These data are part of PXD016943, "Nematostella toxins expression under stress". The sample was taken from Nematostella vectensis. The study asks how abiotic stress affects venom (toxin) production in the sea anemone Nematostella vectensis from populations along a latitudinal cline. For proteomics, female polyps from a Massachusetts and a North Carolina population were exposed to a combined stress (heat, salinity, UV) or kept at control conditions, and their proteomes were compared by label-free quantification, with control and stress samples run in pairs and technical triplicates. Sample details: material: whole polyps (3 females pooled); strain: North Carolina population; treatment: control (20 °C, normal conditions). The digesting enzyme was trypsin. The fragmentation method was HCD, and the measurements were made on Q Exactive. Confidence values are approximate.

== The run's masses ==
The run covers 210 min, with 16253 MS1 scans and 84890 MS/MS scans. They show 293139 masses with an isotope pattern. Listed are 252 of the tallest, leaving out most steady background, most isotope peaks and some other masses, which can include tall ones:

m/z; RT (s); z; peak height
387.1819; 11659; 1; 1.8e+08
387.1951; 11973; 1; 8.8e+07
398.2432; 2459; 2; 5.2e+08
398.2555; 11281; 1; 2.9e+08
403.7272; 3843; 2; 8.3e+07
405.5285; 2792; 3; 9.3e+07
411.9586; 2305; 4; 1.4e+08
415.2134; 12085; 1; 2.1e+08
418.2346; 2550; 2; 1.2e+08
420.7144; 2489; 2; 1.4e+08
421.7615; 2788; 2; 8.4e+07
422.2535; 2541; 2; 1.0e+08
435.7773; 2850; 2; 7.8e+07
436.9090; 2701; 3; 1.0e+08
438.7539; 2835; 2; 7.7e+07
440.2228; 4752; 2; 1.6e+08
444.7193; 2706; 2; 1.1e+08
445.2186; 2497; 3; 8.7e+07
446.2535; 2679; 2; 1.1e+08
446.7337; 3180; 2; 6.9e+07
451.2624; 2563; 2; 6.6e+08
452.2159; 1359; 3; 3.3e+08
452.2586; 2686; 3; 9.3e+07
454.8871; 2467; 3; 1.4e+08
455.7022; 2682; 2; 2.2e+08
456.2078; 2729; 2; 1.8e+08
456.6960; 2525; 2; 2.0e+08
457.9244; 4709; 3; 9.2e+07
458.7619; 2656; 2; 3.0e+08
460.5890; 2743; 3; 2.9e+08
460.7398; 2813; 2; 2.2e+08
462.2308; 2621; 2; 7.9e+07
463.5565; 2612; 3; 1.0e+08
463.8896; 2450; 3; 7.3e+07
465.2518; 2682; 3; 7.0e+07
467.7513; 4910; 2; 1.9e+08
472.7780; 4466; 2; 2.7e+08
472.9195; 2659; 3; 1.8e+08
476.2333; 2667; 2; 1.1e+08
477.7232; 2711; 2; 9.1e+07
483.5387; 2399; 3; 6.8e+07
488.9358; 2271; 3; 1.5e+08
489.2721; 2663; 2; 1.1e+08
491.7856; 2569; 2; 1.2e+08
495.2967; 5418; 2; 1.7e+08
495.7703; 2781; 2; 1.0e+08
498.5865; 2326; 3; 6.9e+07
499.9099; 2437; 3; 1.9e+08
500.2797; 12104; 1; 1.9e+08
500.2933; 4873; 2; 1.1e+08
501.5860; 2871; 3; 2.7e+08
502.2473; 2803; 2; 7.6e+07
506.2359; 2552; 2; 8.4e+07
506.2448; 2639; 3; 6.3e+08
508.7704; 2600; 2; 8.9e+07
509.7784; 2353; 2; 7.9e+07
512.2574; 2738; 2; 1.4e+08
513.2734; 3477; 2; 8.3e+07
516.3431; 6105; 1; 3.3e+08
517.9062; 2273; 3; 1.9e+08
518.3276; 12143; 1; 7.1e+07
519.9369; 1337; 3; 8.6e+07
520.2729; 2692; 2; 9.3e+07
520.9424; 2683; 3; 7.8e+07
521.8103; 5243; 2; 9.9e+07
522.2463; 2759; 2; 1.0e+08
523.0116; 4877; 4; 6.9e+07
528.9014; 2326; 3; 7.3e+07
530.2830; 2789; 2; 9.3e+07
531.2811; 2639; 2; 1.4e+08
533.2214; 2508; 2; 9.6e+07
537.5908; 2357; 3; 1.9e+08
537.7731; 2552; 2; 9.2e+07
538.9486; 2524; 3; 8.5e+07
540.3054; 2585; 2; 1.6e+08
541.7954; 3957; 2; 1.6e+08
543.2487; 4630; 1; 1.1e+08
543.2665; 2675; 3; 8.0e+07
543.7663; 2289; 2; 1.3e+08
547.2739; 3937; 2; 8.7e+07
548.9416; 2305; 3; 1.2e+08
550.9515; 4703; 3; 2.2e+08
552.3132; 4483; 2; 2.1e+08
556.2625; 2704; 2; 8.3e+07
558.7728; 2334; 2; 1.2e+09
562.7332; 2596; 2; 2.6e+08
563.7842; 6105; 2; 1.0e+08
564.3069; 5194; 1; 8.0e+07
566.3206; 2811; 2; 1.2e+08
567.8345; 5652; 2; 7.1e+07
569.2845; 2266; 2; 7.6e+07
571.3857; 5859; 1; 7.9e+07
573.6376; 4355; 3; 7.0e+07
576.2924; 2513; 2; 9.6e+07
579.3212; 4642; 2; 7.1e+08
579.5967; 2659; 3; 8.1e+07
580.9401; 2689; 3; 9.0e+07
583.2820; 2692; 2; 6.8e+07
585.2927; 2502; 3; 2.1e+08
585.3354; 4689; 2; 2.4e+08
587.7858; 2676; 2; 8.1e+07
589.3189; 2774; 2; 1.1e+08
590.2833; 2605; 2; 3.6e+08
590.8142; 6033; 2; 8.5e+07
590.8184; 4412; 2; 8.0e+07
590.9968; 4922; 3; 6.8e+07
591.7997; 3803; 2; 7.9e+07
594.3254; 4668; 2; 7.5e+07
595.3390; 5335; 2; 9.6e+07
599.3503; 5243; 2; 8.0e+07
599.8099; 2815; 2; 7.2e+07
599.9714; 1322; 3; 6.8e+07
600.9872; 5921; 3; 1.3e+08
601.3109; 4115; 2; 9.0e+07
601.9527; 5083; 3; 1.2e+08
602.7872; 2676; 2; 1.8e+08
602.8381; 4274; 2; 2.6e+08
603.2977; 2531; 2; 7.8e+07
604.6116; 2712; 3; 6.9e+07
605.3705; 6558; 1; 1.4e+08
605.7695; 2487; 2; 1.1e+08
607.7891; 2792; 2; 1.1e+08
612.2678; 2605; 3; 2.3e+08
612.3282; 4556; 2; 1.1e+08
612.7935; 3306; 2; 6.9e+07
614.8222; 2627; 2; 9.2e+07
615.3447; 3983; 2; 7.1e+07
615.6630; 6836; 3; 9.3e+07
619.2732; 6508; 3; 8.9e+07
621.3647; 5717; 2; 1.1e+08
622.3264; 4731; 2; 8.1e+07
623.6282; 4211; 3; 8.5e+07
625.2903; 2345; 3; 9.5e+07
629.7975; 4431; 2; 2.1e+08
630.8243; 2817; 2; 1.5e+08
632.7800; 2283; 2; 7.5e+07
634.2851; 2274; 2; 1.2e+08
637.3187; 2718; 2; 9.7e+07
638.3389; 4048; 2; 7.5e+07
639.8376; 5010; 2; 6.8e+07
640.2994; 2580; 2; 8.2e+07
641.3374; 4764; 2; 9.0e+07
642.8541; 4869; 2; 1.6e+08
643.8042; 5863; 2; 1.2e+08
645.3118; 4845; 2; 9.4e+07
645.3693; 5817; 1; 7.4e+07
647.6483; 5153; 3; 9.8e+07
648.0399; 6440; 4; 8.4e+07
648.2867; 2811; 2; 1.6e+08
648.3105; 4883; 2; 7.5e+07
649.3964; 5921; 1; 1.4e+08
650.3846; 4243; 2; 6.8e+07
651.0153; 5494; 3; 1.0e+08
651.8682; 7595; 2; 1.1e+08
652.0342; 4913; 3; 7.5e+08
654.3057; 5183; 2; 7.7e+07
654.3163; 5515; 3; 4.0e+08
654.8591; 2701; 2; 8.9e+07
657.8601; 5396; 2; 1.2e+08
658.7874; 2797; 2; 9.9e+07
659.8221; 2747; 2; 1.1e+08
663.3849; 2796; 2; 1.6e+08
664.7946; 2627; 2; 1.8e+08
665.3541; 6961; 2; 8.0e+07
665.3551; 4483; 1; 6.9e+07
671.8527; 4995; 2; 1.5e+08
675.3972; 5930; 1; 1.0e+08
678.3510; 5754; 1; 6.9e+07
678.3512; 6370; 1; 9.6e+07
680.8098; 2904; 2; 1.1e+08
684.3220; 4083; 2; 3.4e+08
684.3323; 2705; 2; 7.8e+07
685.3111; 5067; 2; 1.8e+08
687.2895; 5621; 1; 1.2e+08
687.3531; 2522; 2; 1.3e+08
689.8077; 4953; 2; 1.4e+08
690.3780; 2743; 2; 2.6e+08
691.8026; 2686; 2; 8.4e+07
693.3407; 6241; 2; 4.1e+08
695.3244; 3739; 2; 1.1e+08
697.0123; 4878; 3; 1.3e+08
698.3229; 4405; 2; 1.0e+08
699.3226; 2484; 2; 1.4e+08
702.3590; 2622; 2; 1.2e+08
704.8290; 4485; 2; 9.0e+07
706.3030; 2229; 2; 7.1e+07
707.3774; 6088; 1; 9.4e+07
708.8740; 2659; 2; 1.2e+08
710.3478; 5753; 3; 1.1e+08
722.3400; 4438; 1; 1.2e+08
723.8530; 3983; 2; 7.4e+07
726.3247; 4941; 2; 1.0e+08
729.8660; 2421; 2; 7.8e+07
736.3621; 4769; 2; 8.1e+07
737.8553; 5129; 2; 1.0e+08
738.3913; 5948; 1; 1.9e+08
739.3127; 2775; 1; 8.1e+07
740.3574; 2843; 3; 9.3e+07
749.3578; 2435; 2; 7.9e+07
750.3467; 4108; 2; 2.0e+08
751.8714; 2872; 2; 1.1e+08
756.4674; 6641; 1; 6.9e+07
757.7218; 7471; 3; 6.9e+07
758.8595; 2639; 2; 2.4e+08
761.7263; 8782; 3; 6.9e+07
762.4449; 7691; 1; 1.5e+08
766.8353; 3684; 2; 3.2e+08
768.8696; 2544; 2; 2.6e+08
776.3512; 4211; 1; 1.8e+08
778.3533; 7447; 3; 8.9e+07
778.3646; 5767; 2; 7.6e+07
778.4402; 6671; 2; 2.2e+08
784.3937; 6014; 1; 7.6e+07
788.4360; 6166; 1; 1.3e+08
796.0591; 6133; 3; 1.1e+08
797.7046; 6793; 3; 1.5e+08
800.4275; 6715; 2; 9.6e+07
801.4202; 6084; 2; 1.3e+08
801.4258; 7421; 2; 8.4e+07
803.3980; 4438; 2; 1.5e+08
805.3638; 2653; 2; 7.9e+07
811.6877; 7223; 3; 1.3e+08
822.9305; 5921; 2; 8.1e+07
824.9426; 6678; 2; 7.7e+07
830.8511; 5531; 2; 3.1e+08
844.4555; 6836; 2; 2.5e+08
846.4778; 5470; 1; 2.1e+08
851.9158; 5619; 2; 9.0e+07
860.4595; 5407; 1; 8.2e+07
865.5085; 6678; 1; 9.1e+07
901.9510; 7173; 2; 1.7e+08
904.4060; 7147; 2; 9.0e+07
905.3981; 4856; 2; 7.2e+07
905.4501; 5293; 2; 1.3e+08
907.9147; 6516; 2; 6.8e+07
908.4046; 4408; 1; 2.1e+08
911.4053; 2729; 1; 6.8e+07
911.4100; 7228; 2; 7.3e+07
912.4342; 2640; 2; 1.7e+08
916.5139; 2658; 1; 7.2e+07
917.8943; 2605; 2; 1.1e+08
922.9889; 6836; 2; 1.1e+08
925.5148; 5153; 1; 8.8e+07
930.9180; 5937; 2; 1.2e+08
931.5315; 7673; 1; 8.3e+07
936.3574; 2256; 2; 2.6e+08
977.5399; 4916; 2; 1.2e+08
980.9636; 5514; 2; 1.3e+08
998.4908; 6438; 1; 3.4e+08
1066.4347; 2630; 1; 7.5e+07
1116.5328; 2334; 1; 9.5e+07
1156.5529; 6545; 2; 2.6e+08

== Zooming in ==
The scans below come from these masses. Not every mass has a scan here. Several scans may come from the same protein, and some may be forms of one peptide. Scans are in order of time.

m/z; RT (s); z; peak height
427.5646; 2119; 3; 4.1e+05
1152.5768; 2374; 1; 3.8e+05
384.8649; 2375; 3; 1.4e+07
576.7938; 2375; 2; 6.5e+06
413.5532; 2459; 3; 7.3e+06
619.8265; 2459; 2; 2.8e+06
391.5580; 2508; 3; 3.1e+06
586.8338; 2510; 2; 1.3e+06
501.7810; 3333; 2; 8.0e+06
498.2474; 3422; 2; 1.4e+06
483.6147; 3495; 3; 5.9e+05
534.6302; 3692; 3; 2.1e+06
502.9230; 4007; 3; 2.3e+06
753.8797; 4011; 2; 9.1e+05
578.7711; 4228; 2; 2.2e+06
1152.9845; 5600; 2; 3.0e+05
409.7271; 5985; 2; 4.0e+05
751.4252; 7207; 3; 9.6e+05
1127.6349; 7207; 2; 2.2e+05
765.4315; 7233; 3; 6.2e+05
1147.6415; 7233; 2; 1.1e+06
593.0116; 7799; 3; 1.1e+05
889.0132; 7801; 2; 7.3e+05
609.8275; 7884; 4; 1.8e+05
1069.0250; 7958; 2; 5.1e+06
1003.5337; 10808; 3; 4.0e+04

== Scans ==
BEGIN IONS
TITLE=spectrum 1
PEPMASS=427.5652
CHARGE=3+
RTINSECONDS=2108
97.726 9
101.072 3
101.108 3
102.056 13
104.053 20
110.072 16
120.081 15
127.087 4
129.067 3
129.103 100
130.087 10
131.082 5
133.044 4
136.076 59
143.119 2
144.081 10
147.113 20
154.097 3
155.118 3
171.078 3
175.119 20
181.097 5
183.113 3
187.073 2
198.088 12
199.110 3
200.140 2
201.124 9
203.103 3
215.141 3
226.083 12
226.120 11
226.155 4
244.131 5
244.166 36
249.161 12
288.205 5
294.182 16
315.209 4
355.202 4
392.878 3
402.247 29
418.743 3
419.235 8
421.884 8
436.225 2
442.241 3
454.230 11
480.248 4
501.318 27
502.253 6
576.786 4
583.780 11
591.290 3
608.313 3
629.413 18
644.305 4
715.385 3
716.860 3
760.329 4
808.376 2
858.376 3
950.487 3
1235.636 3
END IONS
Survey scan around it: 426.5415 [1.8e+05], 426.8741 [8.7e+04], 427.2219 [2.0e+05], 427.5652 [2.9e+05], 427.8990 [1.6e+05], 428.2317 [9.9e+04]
Possible identities:
* KAMDKVQGEFK - almost certain, 99%
Peak labels: 101.072 immonium Q, 101.108 a1, 102.056 immonium E, 104.053 immonium M, 120.081 immonium F, 129.103 y1-H2O, 130.087 y1-NH3, 147.113 y1, 183.113 b2-NH3, 200.140 b2, 294.182 y2, 421.884 p-NH3+++, 480.248 y4, 576.786 y10++, 608.313 y5, 950.487 y8

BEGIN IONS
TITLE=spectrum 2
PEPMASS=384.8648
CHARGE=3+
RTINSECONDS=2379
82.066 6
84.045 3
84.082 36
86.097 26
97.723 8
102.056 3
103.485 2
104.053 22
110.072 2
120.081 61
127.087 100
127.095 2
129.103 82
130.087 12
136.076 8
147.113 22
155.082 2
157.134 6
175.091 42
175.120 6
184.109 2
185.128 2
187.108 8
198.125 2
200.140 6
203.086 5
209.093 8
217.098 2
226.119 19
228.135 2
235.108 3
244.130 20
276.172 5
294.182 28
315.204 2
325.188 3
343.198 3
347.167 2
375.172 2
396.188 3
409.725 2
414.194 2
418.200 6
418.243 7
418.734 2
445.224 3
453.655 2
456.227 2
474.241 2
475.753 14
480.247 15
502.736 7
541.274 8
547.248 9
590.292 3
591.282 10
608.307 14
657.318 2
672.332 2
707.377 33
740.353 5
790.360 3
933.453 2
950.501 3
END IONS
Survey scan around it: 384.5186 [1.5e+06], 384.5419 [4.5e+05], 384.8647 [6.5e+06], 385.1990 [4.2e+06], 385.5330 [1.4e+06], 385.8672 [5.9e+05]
Relative to scan 1, this peptide measures about 128.10 Da lighter. Recurring here: that scan's y1, y2, y4, y5 and y8.
Possible identities:
* AMDKVQGEFK - almost certain, 99%
Peak labels: 84.045 immonium E-H2O, 84.082 immonium K-NH3, 102.056 immonium E, 104.053 immonium M, 120.081 immonium F, 129.103 y1-H2O, 130.087 y1-NH3, 147.113 y1, 175.091 a2, 200.140 int. VQ-CO, 203.086 b2, 228.135 int. VQ, 244.130 int. DK, 276.172 y2-H2O, 294.182 y2, 343.198 int. DKV, 375.172 int. MDK, 409.725 y7-NH3++, 418.243 y7++, 474.241 int. MDKV, 475.753 y8++, 480.247 y4, 541.274 y9++, 590.292 y5-H2O, 591.282 y5-NH3, 608.307 y5, 707.377 y6, 950.501 y8

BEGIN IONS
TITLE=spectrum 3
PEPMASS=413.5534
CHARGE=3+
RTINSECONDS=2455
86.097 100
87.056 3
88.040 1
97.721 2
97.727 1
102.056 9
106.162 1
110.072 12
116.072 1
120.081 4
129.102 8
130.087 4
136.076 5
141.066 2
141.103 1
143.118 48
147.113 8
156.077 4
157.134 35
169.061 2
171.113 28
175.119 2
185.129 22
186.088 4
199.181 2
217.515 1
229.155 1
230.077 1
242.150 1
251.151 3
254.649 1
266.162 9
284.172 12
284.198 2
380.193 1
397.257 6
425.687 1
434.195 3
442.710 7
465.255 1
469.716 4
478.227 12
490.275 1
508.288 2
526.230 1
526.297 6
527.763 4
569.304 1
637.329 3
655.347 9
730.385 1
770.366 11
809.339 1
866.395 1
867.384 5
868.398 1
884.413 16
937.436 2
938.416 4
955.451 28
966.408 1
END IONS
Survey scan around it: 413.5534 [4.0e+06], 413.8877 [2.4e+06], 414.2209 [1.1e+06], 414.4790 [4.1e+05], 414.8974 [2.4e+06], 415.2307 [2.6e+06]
Possible identities:
* LAVANDEELHK - almost certain, 99%
Peak labels: 86.097 immonium L/I, 87.056 immonium N, 88.040 immonium D, 102.056 immonium E, 110.072 immonium H, 129.102 y1-H2O, 130.087 y1-NH3, 143.118 int. AV-CO, 147.113 y1, 157.134 a2, 171.113 int. AV, 185.129 b2, 186.088 int. AN, 230.077 int. ND, 242.150 int. AVA, 251.151 int. LH, 254.649 y4-H2O++, 266.162 y2-H2O, 284.172 y2, 284.198 b3, 380.193 int. ELH, 397.257 y3, 434.195 y7-NH3++, 442.710 y7++, 469.716 y8-NH3++, 478.227 y8++, 508.288 y4-H2O, 526.297 y4, 527.763 y9++, 637.329 y5-H2O, 655.347 y5, 770.366 y6, 866.395 y7-H2O, 867.384 y7-NH3, 884.413 y7, 937.436 y8-H2O, 938.416 y8-NH3, 955.451 y8

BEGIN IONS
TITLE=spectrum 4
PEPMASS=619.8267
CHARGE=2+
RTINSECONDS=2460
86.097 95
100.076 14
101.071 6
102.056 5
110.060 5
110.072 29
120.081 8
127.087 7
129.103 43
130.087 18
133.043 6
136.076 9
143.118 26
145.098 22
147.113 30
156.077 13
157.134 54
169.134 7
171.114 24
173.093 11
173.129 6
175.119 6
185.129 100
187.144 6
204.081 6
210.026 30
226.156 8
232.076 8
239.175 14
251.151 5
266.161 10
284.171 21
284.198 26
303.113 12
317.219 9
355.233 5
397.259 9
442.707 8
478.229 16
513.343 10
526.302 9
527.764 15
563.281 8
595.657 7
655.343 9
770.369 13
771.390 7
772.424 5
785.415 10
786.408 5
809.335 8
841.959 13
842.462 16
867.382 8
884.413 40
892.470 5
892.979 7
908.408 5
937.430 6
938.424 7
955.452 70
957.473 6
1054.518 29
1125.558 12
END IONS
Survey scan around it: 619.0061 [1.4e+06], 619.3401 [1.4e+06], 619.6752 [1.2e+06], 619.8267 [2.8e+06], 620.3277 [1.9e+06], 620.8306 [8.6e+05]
The same neutral mass as scan 3, in a different charge state and at about the same time. The peaks in common include that scan's y4, y5, y6, y7, y7++, y8, y8++ and y9++.
Possible identities:
* LAVANDEELHK - almost certain, 99%
Peak labels: 86.097 immonium L/I, 102.056 immonium E, 110.072 immonium H, 129.103 y1-H2O, 130.087 y1-NH3, 143.118 int. AV-CO, 147.113 y1, 157.134 a2, 171.114 int. AV, 185.129 b2, 251.151 int. LH, 266.161 y2-H2O, 284.171 y2, 284.198 b3, 355.233 b4, 397.259 y3, 442.707 y7++, 478.229 y8++, 526.302 y4, 527.764 y9++, 563.281 y10++, 655.343 y5, 770.369 y6, 867.382 y7-NH3, 884.413 y7, 938.424 y8-NH3, 955.452 y8, 1054.518 y9, 1125.558 y10

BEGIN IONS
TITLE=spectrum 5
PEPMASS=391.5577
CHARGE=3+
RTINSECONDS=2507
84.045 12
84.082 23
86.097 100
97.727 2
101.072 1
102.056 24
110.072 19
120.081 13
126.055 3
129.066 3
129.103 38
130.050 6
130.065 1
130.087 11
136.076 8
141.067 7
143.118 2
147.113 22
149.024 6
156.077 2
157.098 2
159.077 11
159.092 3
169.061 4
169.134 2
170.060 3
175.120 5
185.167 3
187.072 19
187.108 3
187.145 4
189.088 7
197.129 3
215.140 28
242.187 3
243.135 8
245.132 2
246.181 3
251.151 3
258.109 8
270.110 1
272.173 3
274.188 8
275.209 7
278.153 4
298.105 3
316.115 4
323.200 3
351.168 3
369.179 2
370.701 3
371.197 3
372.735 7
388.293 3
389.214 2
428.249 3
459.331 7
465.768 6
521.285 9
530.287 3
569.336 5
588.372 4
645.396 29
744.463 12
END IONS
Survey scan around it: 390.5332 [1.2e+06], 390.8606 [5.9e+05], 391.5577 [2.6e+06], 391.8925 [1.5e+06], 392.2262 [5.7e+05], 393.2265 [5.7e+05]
Possible identities:
* LEGEVGEALKK - almost certain, 99%
Peak labels: 84.045 immonium E-H2O, 84.082 immonium K-NH3, 86.097 immonium L/I, 102.056 immonium E, 129.103 y1-H2O, 130.087 y1-NH3, 147.113 y1, 157.098 int. VG, 159.077 int. EG-CO, 169.061 int. EG-H2O, 187.072 int. EG, 215.140 a2, 242.187 int. LK, 243.135 b2, 258.109 int. GEA, 275.209 y2, 298.105 int. EGE-H2O, 316.115 int. EGE, 323.200 y6++, 371.197 int. GEAL, 372.735 y7++, 388.293 y3, 428.249 y8-H2O++, 459.331 y4, 465.768 y9++, 521.285 y10-H2O++, 530.287 y10++, 588.372 y5, 645.396 y6, 744.463 y7

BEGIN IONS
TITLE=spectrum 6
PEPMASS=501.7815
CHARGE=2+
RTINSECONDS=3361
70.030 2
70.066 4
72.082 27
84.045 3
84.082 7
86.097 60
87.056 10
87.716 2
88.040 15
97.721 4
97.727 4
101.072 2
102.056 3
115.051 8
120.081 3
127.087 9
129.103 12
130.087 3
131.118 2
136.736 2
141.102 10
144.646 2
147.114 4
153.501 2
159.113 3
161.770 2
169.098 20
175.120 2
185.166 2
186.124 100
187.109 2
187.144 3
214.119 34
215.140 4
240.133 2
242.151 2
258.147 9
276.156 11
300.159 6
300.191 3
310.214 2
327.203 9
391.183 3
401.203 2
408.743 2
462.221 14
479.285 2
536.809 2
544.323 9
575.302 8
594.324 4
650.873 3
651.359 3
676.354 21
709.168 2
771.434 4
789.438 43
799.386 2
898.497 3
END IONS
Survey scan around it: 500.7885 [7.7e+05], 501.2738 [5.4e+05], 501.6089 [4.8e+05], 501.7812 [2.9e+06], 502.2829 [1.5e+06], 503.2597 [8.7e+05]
Possible identities:
* NVLTIADEK - almost certain, 99%
Peak labels: 72.082 immonium V, 84.045 immonium E-H2O, 84.082 immonium K-NH3, 86.097 immonium L/I, 87.056 a1, 88.040 immonium D, 102.056 immonium E, 129.103 y1-H2O, 130.087 y1-NH3, 147.114 y1, 186.124 a2, 187.144 int. LT-CO, 214.119 b2, 215.140 int. LT, 258.147 y2-H2O, 276.156 y2, 300.159 int. IAD, 327.203 b3, 391.183 y3, 401.203 int. TIAD, 462.221 y4, 575.302 y5, 676.354 y6, 771.434 y7-H2O, 789.438 y7

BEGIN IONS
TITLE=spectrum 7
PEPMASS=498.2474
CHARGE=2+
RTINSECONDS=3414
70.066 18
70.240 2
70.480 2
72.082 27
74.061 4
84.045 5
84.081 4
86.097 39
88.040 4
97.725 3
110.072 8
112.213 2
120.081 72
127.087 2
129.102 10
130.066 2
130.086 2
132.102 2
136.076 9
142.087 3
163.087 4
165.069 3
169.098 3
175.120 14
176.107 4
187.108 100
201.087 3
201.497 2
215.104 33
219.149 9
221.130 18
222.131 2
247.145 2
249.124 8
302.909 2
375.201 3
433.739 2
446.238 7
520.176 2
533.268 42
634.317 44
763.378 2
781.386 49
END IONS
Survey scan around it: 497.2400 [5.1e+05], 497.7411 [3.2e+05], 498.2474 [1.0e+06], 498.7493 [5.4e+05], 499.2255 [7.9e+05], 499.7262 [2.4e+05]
Possible identities:
* DVFTSAAER - almost certain, 99%
Peak labels: 72.082 immonium V, 74.061 immonium T, 84.045 immonium E-H2O, 88.040 a1, 120.081 immonium F, 175.120 y1, 187.108 a2, 201.087 int. AE, 215.104 b2, 219.149 int. VF-CO, 221.130 int. FT-CO, 222.131 int. FT-CO M+1, 247.145 int. VF, 249.124 int. FT, 375.201 y3, 446.238 y4, 533.268 y5, 634.317 y6, 763.378 y7-H2O, 781.386 y7

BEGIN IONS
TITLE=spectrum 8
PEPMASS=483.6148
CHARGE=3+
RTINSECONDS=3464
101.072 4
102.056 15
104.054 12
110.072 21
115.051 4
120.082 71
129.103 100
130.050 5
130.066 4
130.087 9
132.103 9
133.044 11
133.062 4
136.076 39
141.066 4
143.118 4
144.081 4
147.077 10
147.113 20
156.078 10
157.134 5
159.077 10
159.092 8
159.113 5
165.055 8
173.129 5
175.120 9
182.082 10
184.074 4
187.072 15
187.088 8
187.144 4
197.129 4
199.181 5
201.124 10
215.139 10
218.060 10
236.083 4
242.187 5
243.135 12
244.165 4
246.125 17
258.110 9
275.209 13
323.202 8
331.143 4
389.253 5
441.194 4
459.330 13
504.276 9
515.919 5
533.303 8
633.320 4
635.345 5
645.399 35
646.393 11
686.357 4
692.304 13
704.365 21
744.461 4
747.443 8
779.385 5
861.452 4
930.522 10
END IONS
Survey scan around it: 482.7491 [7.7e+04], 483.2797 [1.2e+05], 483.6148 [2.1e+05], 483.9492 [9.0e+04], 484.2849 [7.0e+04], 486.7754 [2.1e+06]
Possible identities:
* FKLEGEVGEALKK picked at isotope +1 - almost certain, 99%
Peak labels: 102.056 immonium E, 120.082 immonium F, 129.103 y1-H2O, 130.087 y1-NH3, 147.113 y1, 258.110 int. GEA, 275.209 y2, 323.202 y6++, 389.253 b3, 459.330 y4, 645.399 y6, 686.357 b6-H2O, 704.365 b6, 744.461 y7, 930.522 y9

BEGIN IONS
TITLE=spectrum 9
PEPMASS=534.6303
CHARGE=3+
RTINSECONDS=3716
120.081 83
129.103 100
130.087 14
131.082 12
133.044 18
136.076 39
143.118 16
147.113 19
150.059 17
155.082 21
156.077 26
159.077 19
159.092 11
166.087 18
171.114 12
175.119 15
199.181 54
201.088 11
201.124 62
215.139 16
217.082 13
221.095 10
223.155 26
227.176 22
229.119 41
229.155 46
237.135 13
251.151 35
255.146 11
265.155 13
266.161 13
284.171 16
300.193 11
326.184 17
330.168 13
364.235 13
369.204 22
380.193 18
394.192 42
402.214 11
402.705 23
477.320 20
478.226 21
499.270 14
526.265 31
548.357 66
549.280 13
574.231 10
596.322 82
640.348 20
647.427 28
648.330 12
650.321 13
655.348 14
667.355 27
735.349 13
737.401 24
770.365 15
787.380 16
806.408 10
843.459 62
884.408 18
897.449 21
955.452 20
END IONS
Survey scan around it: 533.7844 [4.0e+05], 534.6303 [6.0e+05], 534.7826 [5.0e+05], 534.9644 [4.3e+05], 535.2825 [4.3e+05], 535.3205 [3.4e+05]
Compared with scan 4, the neutral mass is about 363.23 Da heavier. The peaks in common include scan 4's y1, y2, y5, y6, y7, y8 and y8++. Moved by the same mass: scan 4's b2 to 548.357 (b5 here), b3 to 647.427 (b6 here).
Possible identities:
* HILLAVANDEELHK - almost certain, 99%
Peak labels: 129.103 y1-H2O, 130.087 y1-NH3, 147.113 y1, 223.155 a2, 251.151 b2, 266.161 y2-H2O, 284.171 y2, 364.235 b3, 380.193 int. ELH, 477.320 b4, 478.226 y8++, 548.357 b5, 647.427 b6, 655.348 y5, 667.355 y12-H2O++, 770.365 y6, 884.408 y7, 955.452 y8

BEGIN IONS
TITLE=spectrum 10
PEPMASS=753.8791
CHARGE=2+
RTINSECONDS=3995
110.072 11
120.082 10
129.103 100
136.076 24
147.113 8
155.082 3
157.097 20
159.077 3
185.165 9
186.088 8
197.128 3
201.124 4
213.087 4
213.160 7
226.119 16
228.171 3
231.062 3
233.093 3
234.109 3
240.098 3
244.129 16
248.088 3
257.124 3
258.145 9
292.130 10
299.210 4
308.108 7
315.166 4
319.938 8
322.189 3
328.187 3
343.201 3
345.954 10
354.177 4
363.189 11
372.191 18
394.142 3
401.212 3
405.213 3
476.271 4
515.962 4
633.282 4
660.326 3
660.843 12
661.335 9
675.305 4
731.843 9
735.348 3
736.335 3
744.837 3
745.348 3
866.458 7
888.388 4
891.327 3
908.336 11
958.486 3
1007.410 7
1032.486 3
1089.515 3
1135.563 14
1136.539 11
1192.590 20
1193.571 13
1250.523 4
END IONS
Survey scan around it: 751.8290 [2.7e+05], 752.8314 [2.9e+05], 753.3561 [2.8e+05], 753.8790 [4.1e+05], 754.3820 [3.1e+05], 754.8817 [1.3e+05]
Possible identities:
* ADKGPGDGFSVLSEK - almost certain, 99%
Peak labels: 120.082 immonium F, 129.103 y1-H2O, 147.113 y1, 159.077 a2, 258.145 y2-H2O, 292.130 int. GFS, 315.166 b3, 354.177 b4-H2O, 363.189 y3, 372.191 b4, 476.271 y4, 660.843 y13++, 866.458 y8, 1135.563 y11, 1192.590 y12

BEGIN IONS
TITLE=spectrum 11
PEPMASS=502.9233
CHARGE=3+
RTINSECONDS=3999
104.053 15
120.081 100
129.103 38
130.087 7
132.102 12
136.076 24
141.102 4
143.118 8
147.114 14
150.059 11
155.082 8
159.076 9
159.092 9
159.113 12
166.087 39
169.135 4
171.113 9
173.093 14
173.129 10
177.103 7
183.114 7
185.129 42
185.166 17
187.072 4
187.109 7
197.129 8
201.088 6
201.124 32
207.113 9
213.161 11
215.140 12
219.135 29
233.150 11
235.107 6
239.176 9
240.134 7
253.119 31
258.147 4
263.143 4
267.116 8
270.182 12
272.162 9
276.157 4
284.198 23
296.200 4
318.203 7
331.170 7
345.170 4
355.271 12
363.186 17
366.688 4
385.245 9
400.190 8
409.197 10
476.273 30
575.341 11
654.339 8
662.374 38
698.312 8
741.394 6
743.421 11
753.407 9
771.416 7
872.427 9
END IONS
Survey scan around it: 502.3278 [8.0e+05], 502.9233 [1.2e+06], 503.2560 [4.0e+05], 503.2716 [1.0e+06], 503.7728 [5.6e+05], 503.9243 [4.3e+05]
Same neutral mass as scan 10, in a different charge state and at about the same time. Recurring here: scan 10's y1, y3 and y4.
Possible identities:
* ADKGPGDGFSVLSEK - almost certain, 99%
Peak labels: 120.081 immonium F, 129.103 y1-H2O, 130.087 y1-NH3, 147.114 y1, 159.076 a2, 173.093 y3-H2O++, 187.072 b2, 258.147 y2-H2O, 276.157 y2, 363.186 y3, 476.273 y4, 575.341 y5, 662.374 y6, 698.312 b8

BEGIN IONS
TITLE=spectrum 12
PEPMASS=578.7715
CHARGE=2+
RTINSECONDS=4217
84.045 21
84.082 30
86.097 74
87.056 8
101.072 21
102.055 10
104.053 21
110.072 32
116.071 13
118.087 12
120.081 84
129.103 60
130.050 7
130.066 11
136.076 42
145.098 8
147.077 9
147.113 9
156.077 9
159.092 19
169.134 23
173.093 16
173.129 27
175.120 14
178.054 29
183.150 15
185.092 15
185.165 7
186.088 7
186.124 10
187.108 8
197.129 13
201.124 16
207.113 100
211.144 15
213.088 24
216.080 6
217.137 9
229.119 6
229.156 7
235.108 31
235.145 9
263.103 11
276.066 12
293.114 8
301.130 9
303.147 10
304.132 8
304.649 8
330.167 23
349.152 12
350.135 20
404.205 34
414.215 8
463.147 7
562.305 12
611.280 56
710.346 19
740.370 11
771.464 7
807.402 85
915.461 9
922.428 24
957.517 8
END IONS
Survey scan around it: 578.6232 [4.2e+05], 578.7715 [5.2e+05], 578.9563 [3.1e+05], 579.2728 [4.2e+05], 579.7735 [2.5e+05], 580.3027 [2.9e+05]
Possible identities:
* SFDPVGSYER - almost certain, 99%
Peak labels: 84.045 immonium E-H2O, 102.055 immonium E, 120.081 immonium F, 136.076 immonium Y, 175.120 y1, 207.113 a2, 235.108 b2, 350.135 b3, 404.205 y7++, 611.280 y5, 710.346 y6, 807.402 y7, 922.428 y8

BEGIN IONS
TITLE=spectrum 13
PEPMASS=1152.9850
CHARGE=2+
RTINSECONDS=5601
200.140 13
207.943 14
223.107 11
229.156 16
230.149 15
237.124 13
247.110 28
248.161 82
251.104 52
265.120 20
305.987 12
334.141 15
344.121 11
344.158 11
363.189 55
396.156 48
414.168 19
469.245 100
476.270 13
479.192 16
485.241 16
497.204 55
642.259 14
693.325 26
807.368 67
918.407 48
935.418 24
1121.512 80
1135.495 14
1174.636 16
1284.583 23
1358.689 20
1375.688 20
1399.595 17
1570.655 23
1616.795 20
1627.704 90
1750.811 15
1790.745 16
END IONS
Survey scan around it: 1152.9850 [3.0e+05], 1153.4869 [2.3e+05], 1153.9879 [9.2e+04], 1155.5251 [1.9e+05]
Possible identities:
* YSYTYGGNDYWQNGC[+57.0215]IDTK - almost certain, 99%
Peak labels: 223.107 a2, 230.149 y2-H2O, 237.124 int. YT-CO, 247.110 int. YT-H2O, 248.161 y2, 251.104 b2, 265.120 int. YT, 344.121 int. GGND, 363.189 y3, 396.156 b3-H2O, 414.168 b3, 476.270 y4, 497.204 b4-H2O, 693.325 y6, 807.368 y7, 918.407 y8-NH3, 935.418 y8, 1121.512 y9, 1284.583 y10, 1399.595 y11, 1570.655 y13, 1627.704 y14, 1790.745 y15

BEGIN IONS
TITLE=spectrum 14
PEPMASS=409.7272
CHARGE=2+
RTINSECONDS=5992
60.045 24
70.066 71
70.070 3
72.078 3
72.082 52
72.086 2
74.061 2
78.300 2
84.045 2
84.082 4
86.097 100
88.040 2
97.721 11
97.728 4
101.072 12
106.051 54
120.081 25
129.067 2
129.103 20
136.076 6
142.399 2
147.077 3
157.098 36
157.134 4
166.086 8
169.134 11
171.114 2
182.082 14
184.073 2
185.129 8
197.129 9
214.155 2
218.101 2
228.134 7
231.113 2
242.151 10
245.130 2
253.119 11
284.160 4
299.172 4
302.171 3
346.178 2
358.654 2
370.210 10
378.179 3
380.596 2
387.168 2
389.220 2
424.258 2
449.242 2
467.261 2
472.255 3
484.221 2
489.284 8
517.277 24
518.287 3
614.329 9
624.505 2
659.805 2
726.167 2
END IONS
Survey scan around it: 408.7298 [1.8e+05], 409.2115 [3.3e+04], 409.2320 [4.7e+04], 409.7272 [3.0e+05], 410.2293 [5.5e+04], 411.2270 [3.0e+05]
Possible identities:
* AGLQFPVS - highly likely, 95%
Peak labels: 60.045 immonium S, 70.066 immonium P, 72.082 immonium V, 84.045 immonium Q-NH3, 86.097 immonium L/I, 88.040 y1-H2O, 101.072 a2, 106.051 y1, 120.081 immonium F, 129.067 b2, 169.134 int. PV-CO, 171.114 int. GL, 197.129 int. PV, 214.155 a3, 242.151 b3, 245.130 int. FP, 284.160 y3-H2O, 299.172 int. GLQ, 302.171 y3, 370.210 b4, 389.220 int. LQF, 449.242 y4, 472.255 int. QFPV, 489.284 a5, 517.277 b5, 614.329 b6

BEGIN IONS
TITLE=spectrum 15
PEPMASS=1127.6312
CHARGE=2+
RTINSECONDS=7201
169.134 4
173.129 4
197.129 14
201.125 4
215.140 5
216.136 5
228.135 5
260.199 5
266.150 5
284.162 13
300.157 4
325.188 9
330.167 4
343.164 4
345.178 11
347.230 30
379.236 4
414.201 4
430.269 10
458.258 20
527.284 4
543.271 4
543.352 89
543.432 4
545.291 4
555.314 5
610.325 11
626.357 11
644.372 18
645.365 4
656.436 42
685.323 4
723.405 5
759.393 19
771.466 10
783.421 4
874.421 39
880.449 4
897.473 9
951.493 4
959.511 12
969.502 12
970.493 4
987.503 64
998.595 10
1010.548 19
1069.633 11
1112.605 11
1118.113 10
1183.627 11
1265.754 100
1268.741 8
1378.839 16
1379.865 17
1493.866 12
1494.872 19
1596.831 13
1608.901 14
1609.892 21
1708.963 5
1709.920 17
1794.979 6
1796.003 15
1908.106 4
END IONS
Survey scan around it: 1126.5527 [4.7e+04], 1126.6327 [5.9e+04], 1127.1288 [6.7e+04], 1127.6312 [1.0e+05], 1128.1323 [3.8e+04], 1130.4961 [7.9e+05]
Possible identities:
* KSEISVDDIPVANLDLPVSLK picked at isotope +2 - almost certain, 99%
Peak labels: 169.134 int. PV-CO, 173.129 int. IS-CO, 197.129 int. PV, 201.125 int. IS, 216.136 b2, 228.135 int. NL, 260.199 y2, 266.150 int. PVS-H2O, 284.162 int. PVS, 330.167 int. SEI, 343.164 int. NLD, 345.178 b3, 347.230 y3, 414.201 int. ANLD, 430.269 a4, 458.258 b4, 527.284 b5-H2O, 543.352 y5, 545.291 b5, 610.325 int. PVANLD, 626.357 b6-H2O, 644.372 b6, 656.436 y6, 759.393 b7, 771.466 y7, 874.421 b8, 959.511 a9, 969.502 b9-H2O, 987.503 b9, 998.595 y9, 1010.548 y19-NH3++, 1069.633 y10, 1118.113 p-NH3++, 1183.627 b11, 1265.754 y12, 1378.839 y13, 1493.866 y14, 1494.872 y14 M+1, 1596.831 b15, 1608.901 y15, 1609.892 y15 M+1, 1709.920 b16, 1794.979 y17, 1908.106 y18

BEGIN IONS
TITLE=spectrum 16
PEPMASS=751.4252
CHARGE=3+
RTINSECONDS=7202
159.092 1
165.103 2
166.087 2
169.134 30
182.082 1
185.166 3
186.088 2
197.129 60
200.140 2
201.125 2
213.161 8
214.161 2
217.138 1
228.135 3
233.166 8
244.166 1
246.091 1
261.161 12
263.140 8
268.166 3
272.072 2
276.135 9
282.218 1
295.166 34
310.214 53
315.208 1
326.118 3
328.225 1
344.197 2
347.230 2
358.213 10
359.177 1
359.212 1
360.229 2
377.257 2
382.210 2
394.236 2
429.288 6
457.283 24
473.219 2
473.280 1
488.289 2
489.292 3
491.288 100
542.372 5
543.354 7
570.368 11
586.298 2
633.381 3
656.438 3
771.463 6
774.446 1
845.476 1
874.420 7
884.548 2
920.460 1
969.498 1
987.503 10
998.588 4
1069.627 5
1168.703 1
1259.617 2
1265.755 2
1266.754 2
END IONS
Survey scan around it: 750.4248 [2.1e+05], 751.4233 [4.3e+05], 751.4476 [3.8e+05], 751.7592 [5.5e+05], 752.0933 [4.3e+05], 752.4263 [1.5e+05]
Possible identities:
* KSEISVDDIPVANLDLPVSLK - almost certain, 99%
Peak labels: 268.166 int. PVA, 310.214 int. IPV, 347.230 y3, 382.210 int. PVAN, 491.288 y9-NH3++, 543.354 y5, 633.381 y12++, 656.438 y6, 771.463 y7, 845.476 y16-H2O++, 874.420 b8, 884.548 y8, 969.498 b9-H2O, 987.503 b9, 998.588 y9, 1069.627 y10, 1168.703 y11, 1265.755 y12, 1266.754 y12 M+1

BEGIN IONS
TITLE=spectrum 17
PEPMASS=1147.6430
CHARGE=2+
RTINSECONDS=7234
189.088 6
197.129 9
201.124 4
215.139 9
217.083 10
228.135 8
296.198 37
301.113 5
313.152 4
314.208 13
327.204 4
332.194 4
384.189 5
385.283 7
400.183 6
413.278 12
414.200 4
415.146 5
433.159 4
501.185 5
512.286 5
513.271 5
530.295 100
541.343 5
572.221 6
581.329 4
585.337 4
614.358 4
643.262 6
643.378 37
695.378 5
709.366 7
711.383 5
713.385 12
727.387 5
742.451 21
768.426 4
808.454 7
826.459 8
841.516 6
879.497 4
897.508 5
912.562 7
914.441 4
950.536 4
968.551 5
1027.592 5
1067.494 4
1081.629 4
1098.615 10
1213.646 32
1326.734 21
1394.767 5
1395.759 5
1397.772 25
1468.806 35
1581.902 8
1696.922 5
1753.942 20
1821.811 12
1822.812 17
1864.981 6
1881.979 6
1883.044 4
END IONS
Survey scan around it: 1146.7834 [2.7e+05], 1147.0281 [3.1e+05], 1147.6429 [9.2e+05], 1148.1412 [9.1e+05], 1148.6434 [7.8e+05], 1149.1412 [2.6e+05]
Possible identities:
* LTVVQGDIAAIDADAVVLPTNAK - almost certain, 99%
Peak labels: 197.129 b2-H2O, 201.124 y2-NH3, 215.139 b2, 228.135 int. VQ, 296.198 b3-H2O, 301.113 int. QGD, 313.152 int. PTN, 314.208 b3, 327.204 int. VVQ, 332.194 y3, 384.189 int. PTNA, 385.283 a4, 400.183 int. VQGD, 413.278 b4, 414.200 int. QGDI, 512.286 y5-H2O, 513.271 y5-NH3, 530.295 y5, 541.343 b5, 581.329 b6-NH3, 643.378 y6, 695.378 b7-H2O, 713.385 b7, 742.451 y7, 808.454 b8-H2O, 841.516 y8, 879.497 b9-H2O, 897.508 b9, 912.562 y9, 950.536 b10-H2O, 968.551 b10, 1027.592 y10, 1081.629 b11, 1098.615 y11, 1213.646 y12, 1326.734 y13, 1397.772 y14, 1468.806 y15, 1581.902 y16, 1696.922 y17, 1753.942 y18, 1864.981 y19-NH3, 1881.979 y19

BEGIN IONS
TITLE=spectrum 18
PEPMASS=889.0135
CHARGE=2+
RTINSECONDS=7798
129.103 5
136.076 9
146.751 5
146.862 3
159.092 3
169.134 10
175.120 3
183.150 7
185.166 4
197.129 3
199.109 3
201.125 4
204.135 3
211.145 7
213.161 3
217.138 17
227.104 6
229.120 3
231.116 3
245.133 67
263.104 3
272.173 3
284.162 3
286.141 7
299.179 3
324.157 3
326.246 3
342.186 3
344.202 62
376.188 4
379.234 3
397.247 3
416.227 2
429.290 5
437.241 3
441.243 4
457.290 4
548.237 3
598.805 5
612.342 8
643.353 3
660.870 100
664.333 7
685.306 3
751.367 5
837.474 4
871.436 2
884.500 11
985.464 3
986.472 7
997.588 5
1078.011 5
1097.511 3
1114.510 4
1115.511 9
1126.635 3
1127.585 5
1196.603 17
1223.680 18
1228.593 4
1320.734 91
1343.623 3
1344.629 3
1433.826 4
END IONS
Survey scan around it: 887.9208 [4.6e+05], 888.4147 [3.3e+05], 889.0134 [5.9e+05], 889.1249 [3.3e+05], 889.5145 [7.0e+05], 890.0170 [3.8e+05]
Possible identities:
* LMVLPPELGALNLGSPR - almost certain, 99%
Peak labels: 175.120 y1, 183.150 int. LP-CO, 185.166 int. VL-CO, 199.109 int. PE-CO, 211.145 int. LP, 213.161 int. VL, 217.138 a2, 227.104 int. PE, 231.116 int. MV, 245.133 b2, 272.173 y2, 324.157 int. PPE, 344.202 b3, 416.227 y4, 429.290 a4, 437.241 int. LPPE, 457.290 b4, 612.342 y12++, 643.353 y6, 660.870 y13++, 884.500 y9, 997.588 y10, 1126.635 y11, 1223.680 y12, 1320.734 y13, 1433.826 y14

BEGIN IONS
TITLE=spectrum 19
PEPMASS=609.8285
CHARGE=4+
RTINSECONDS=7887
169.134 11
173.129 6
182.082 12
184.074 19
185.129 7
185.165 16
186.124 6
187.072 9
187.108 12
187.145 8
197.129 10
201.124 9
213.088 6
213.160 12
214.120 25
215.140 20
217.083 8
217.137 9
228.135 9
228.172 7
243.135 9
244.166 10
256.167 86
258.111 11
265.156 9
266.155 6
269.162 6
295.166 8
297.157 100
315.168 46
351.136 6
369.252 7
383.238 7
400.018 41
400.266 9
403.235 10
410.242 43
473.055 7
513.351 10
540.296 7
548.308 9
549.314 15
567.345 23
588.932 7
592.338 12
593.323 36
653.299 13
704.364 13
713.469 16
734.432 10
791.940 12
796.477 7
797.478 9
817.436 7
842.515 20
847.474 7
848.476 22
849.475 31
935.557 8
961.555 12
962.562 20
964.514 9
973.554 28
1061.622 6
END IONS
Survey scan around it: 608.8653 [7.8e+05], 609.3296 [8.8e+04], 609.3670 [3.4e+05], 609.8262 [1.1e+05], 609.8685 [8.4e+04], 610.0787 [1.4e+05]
Possible identities:
* AGEFAQHLPDVNAIMESLLRPK - highly likely, 90%
Peak labels: 244.166 y2, 258.111 b3, 383.238 y3-NH3, 400.266 y3, 513.351 y4, 713.469 y6, 791.940 y14++, 842.515 y7, 848.476 y15++, 973.554 y8

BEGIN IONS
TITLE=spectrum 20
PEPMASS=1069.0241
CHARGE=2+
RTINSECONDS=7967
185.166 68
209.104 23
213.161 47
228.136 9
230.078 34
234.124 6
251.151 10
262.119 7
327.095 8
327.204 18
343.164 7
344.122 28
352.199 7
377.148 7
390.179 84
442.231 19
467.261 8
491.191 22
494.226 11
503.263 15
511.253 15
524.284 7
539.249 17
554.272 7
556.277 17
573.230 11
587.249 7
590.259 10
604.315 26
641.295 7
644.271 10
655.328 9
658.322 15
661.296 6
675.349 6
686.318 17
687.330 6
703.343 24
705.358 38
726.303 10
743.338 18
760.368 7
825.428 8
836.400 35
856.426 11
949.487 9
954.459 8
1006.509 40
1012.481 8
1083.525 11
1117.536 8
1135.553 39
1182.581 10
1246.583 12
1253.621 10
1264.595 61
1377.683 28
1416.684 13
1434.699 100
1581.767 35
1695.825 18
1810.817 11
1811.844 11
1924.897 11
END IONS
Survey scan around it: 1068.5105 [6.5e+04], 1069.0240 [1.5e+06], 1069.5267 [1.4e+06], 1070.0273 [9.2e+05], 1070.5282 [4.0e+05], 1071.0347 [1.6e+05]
Possible identities: unknown

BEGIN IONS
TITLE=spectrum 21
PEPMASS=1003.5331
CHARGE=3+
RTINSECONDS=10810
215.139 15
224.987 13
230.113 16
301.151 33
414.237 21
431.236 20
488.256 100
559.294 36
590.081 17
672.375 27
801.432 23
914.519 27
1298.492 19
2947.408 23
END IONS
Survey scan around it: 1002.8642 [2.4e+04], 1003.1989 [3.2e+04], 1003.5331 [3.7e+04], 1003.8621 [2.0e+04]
Possible identities:
* ISAAAPVYQAAVMEYLTAEILELAGNAAR picked at isotope +2 - highly likely, 85%
Peak labels: 215.139 int. LT, 230.113 int. SAA, 301.151 int. SAAA, 414.237 b5, 431.236 y4, 488.256 y5, 559.294 y6, 672.375 y7, 801.432 y8, 914.519 y9

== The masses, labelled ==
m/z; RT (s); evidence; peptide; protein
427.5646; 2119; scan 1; KAMDKVQGEFK; Tetraspanin (A7RXD6)
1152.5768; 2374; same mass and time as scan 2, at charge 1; AMDKVQGEFK; Tetraspanin (A7RXD6)
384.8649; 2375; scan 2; AMDKVQGEFK; Tetraspanin (A7RXD6)
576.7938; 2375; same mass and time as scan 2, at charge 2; AMDKVQGEFK; Tetraspanin (A7RXD6)
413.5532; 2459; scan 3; LAVANDEELHK; Macro domain-containing protein (A7RST0)
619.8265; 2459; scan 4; LAVANDEELHK; Macro domain-containing protein (A7RST0)
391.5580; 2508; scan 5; LEGEVGEALKK; Macro domain-containing protein (A7RST0)
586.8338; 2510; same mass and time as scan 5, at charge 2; LEGEVGEALKK; Macro domain-containing protein (A7RST0)
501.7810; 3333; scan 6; NVLTIADEK; Macro domain-containing protein (A7RST0)
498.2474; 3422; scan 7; DVFTSAAER; Proteasome subunit beta (A7SNR2)
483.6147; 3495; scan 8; FKLEGEVGEALKK picked at isotope +1; Macro domain-containing protein (A7RST0)
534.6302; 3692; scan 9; HILLAVANDEELHK; Macro domain-containing protein (A7RST0)
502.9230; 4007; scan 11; ADKGPGDGFSVLSEK; Macro domain-containing protein (A7RST0)
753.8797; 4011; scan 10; ADKGPGDGFSVLSEK; Macro domain-containing protein (A7RST0)
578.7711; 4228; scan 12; SFDPVGSYER; Proteasome subunit beta (A7SNR2)
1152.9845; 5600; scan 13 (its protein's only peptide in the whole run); YSYTYGGNDYWQNGC[+57.0215]IDTK; Uncharacterized protein (A7SMG5) (rests on one peptide)
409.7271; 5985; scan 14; AGLQFPVS; Macro domain-containing protein (A7RST0)
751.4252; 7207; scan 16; KSEISVDDIPVANLDLPVSLK; AP-3 complex subunit delta (A7SDJ0)
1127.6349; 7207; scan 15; KSEISVDDIPVANLDLPVSLK picked at isotope +2; AP-3 complex subunit delta (A7SDJ0)
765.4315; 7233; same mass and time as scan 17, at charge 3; LTVVQGDIAAIDADAVVLPTNAK; Macro domain-containing protein (A7RST0)
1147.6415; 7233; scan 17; LTVVQGDIAAIDADAVVLPTNAK; Macro domain-containing protein (A7RST0)
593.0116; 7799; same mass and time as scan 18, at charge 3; LMVLPPELGALNLGSPR; Disease resistance R13L4/SHOC-2-like LRR domain-containing protein (A7SQP8)
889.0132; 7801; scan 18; LMVLPPELGALNLGSPR; Disease resistance R13L4/SHOC-2-like LRR domain-containing protein (A7SQP8)
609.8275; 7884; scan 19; AGEFAQHLPDVNAIMESLLRPK; AP-3 complex subunit delta (A7SDJ0)
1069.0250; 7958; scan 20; unlabelled; -
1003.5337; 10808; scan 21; ISAAAPVYQAAVMEYLTAEILELAGNAAR picked at isotope +2; Macro domain-containing protein (A7RST0)

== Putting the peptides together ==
- Scans 1 and 2: 2 peptides of Tetraspanin (NEMVEDRAFT_v1g241341, A7RXD6). These scans cover residues 132-142 of its 222 residues.
- Scans 3, 4, 5, 6, 8, 9, 10, 11, 14, 17 and 21: 9 peptides of Macro domain-containing protein (NEMVEDRAFT_v1g201589, A7RST0). These scans cover residues 21-28, 43-71, 82-95, 156-170, 178-213 and 276-284 of its 351 residues.
- Scans 7 and 12: 2 peptides of Proteasome subunit beta (NEMVEDRAFT_v1g191787, A7SNR2). These scans cover residues 139-148 and 193-201 of its 229 residues.
- Scans 15, 16 and 19: 2 peptides of AP-3 complex subunit delta (NEMVEDRAFT_v1g114271, A7SDJ0). These scans cover residues 480-501 and 688-708 of its 719 residues.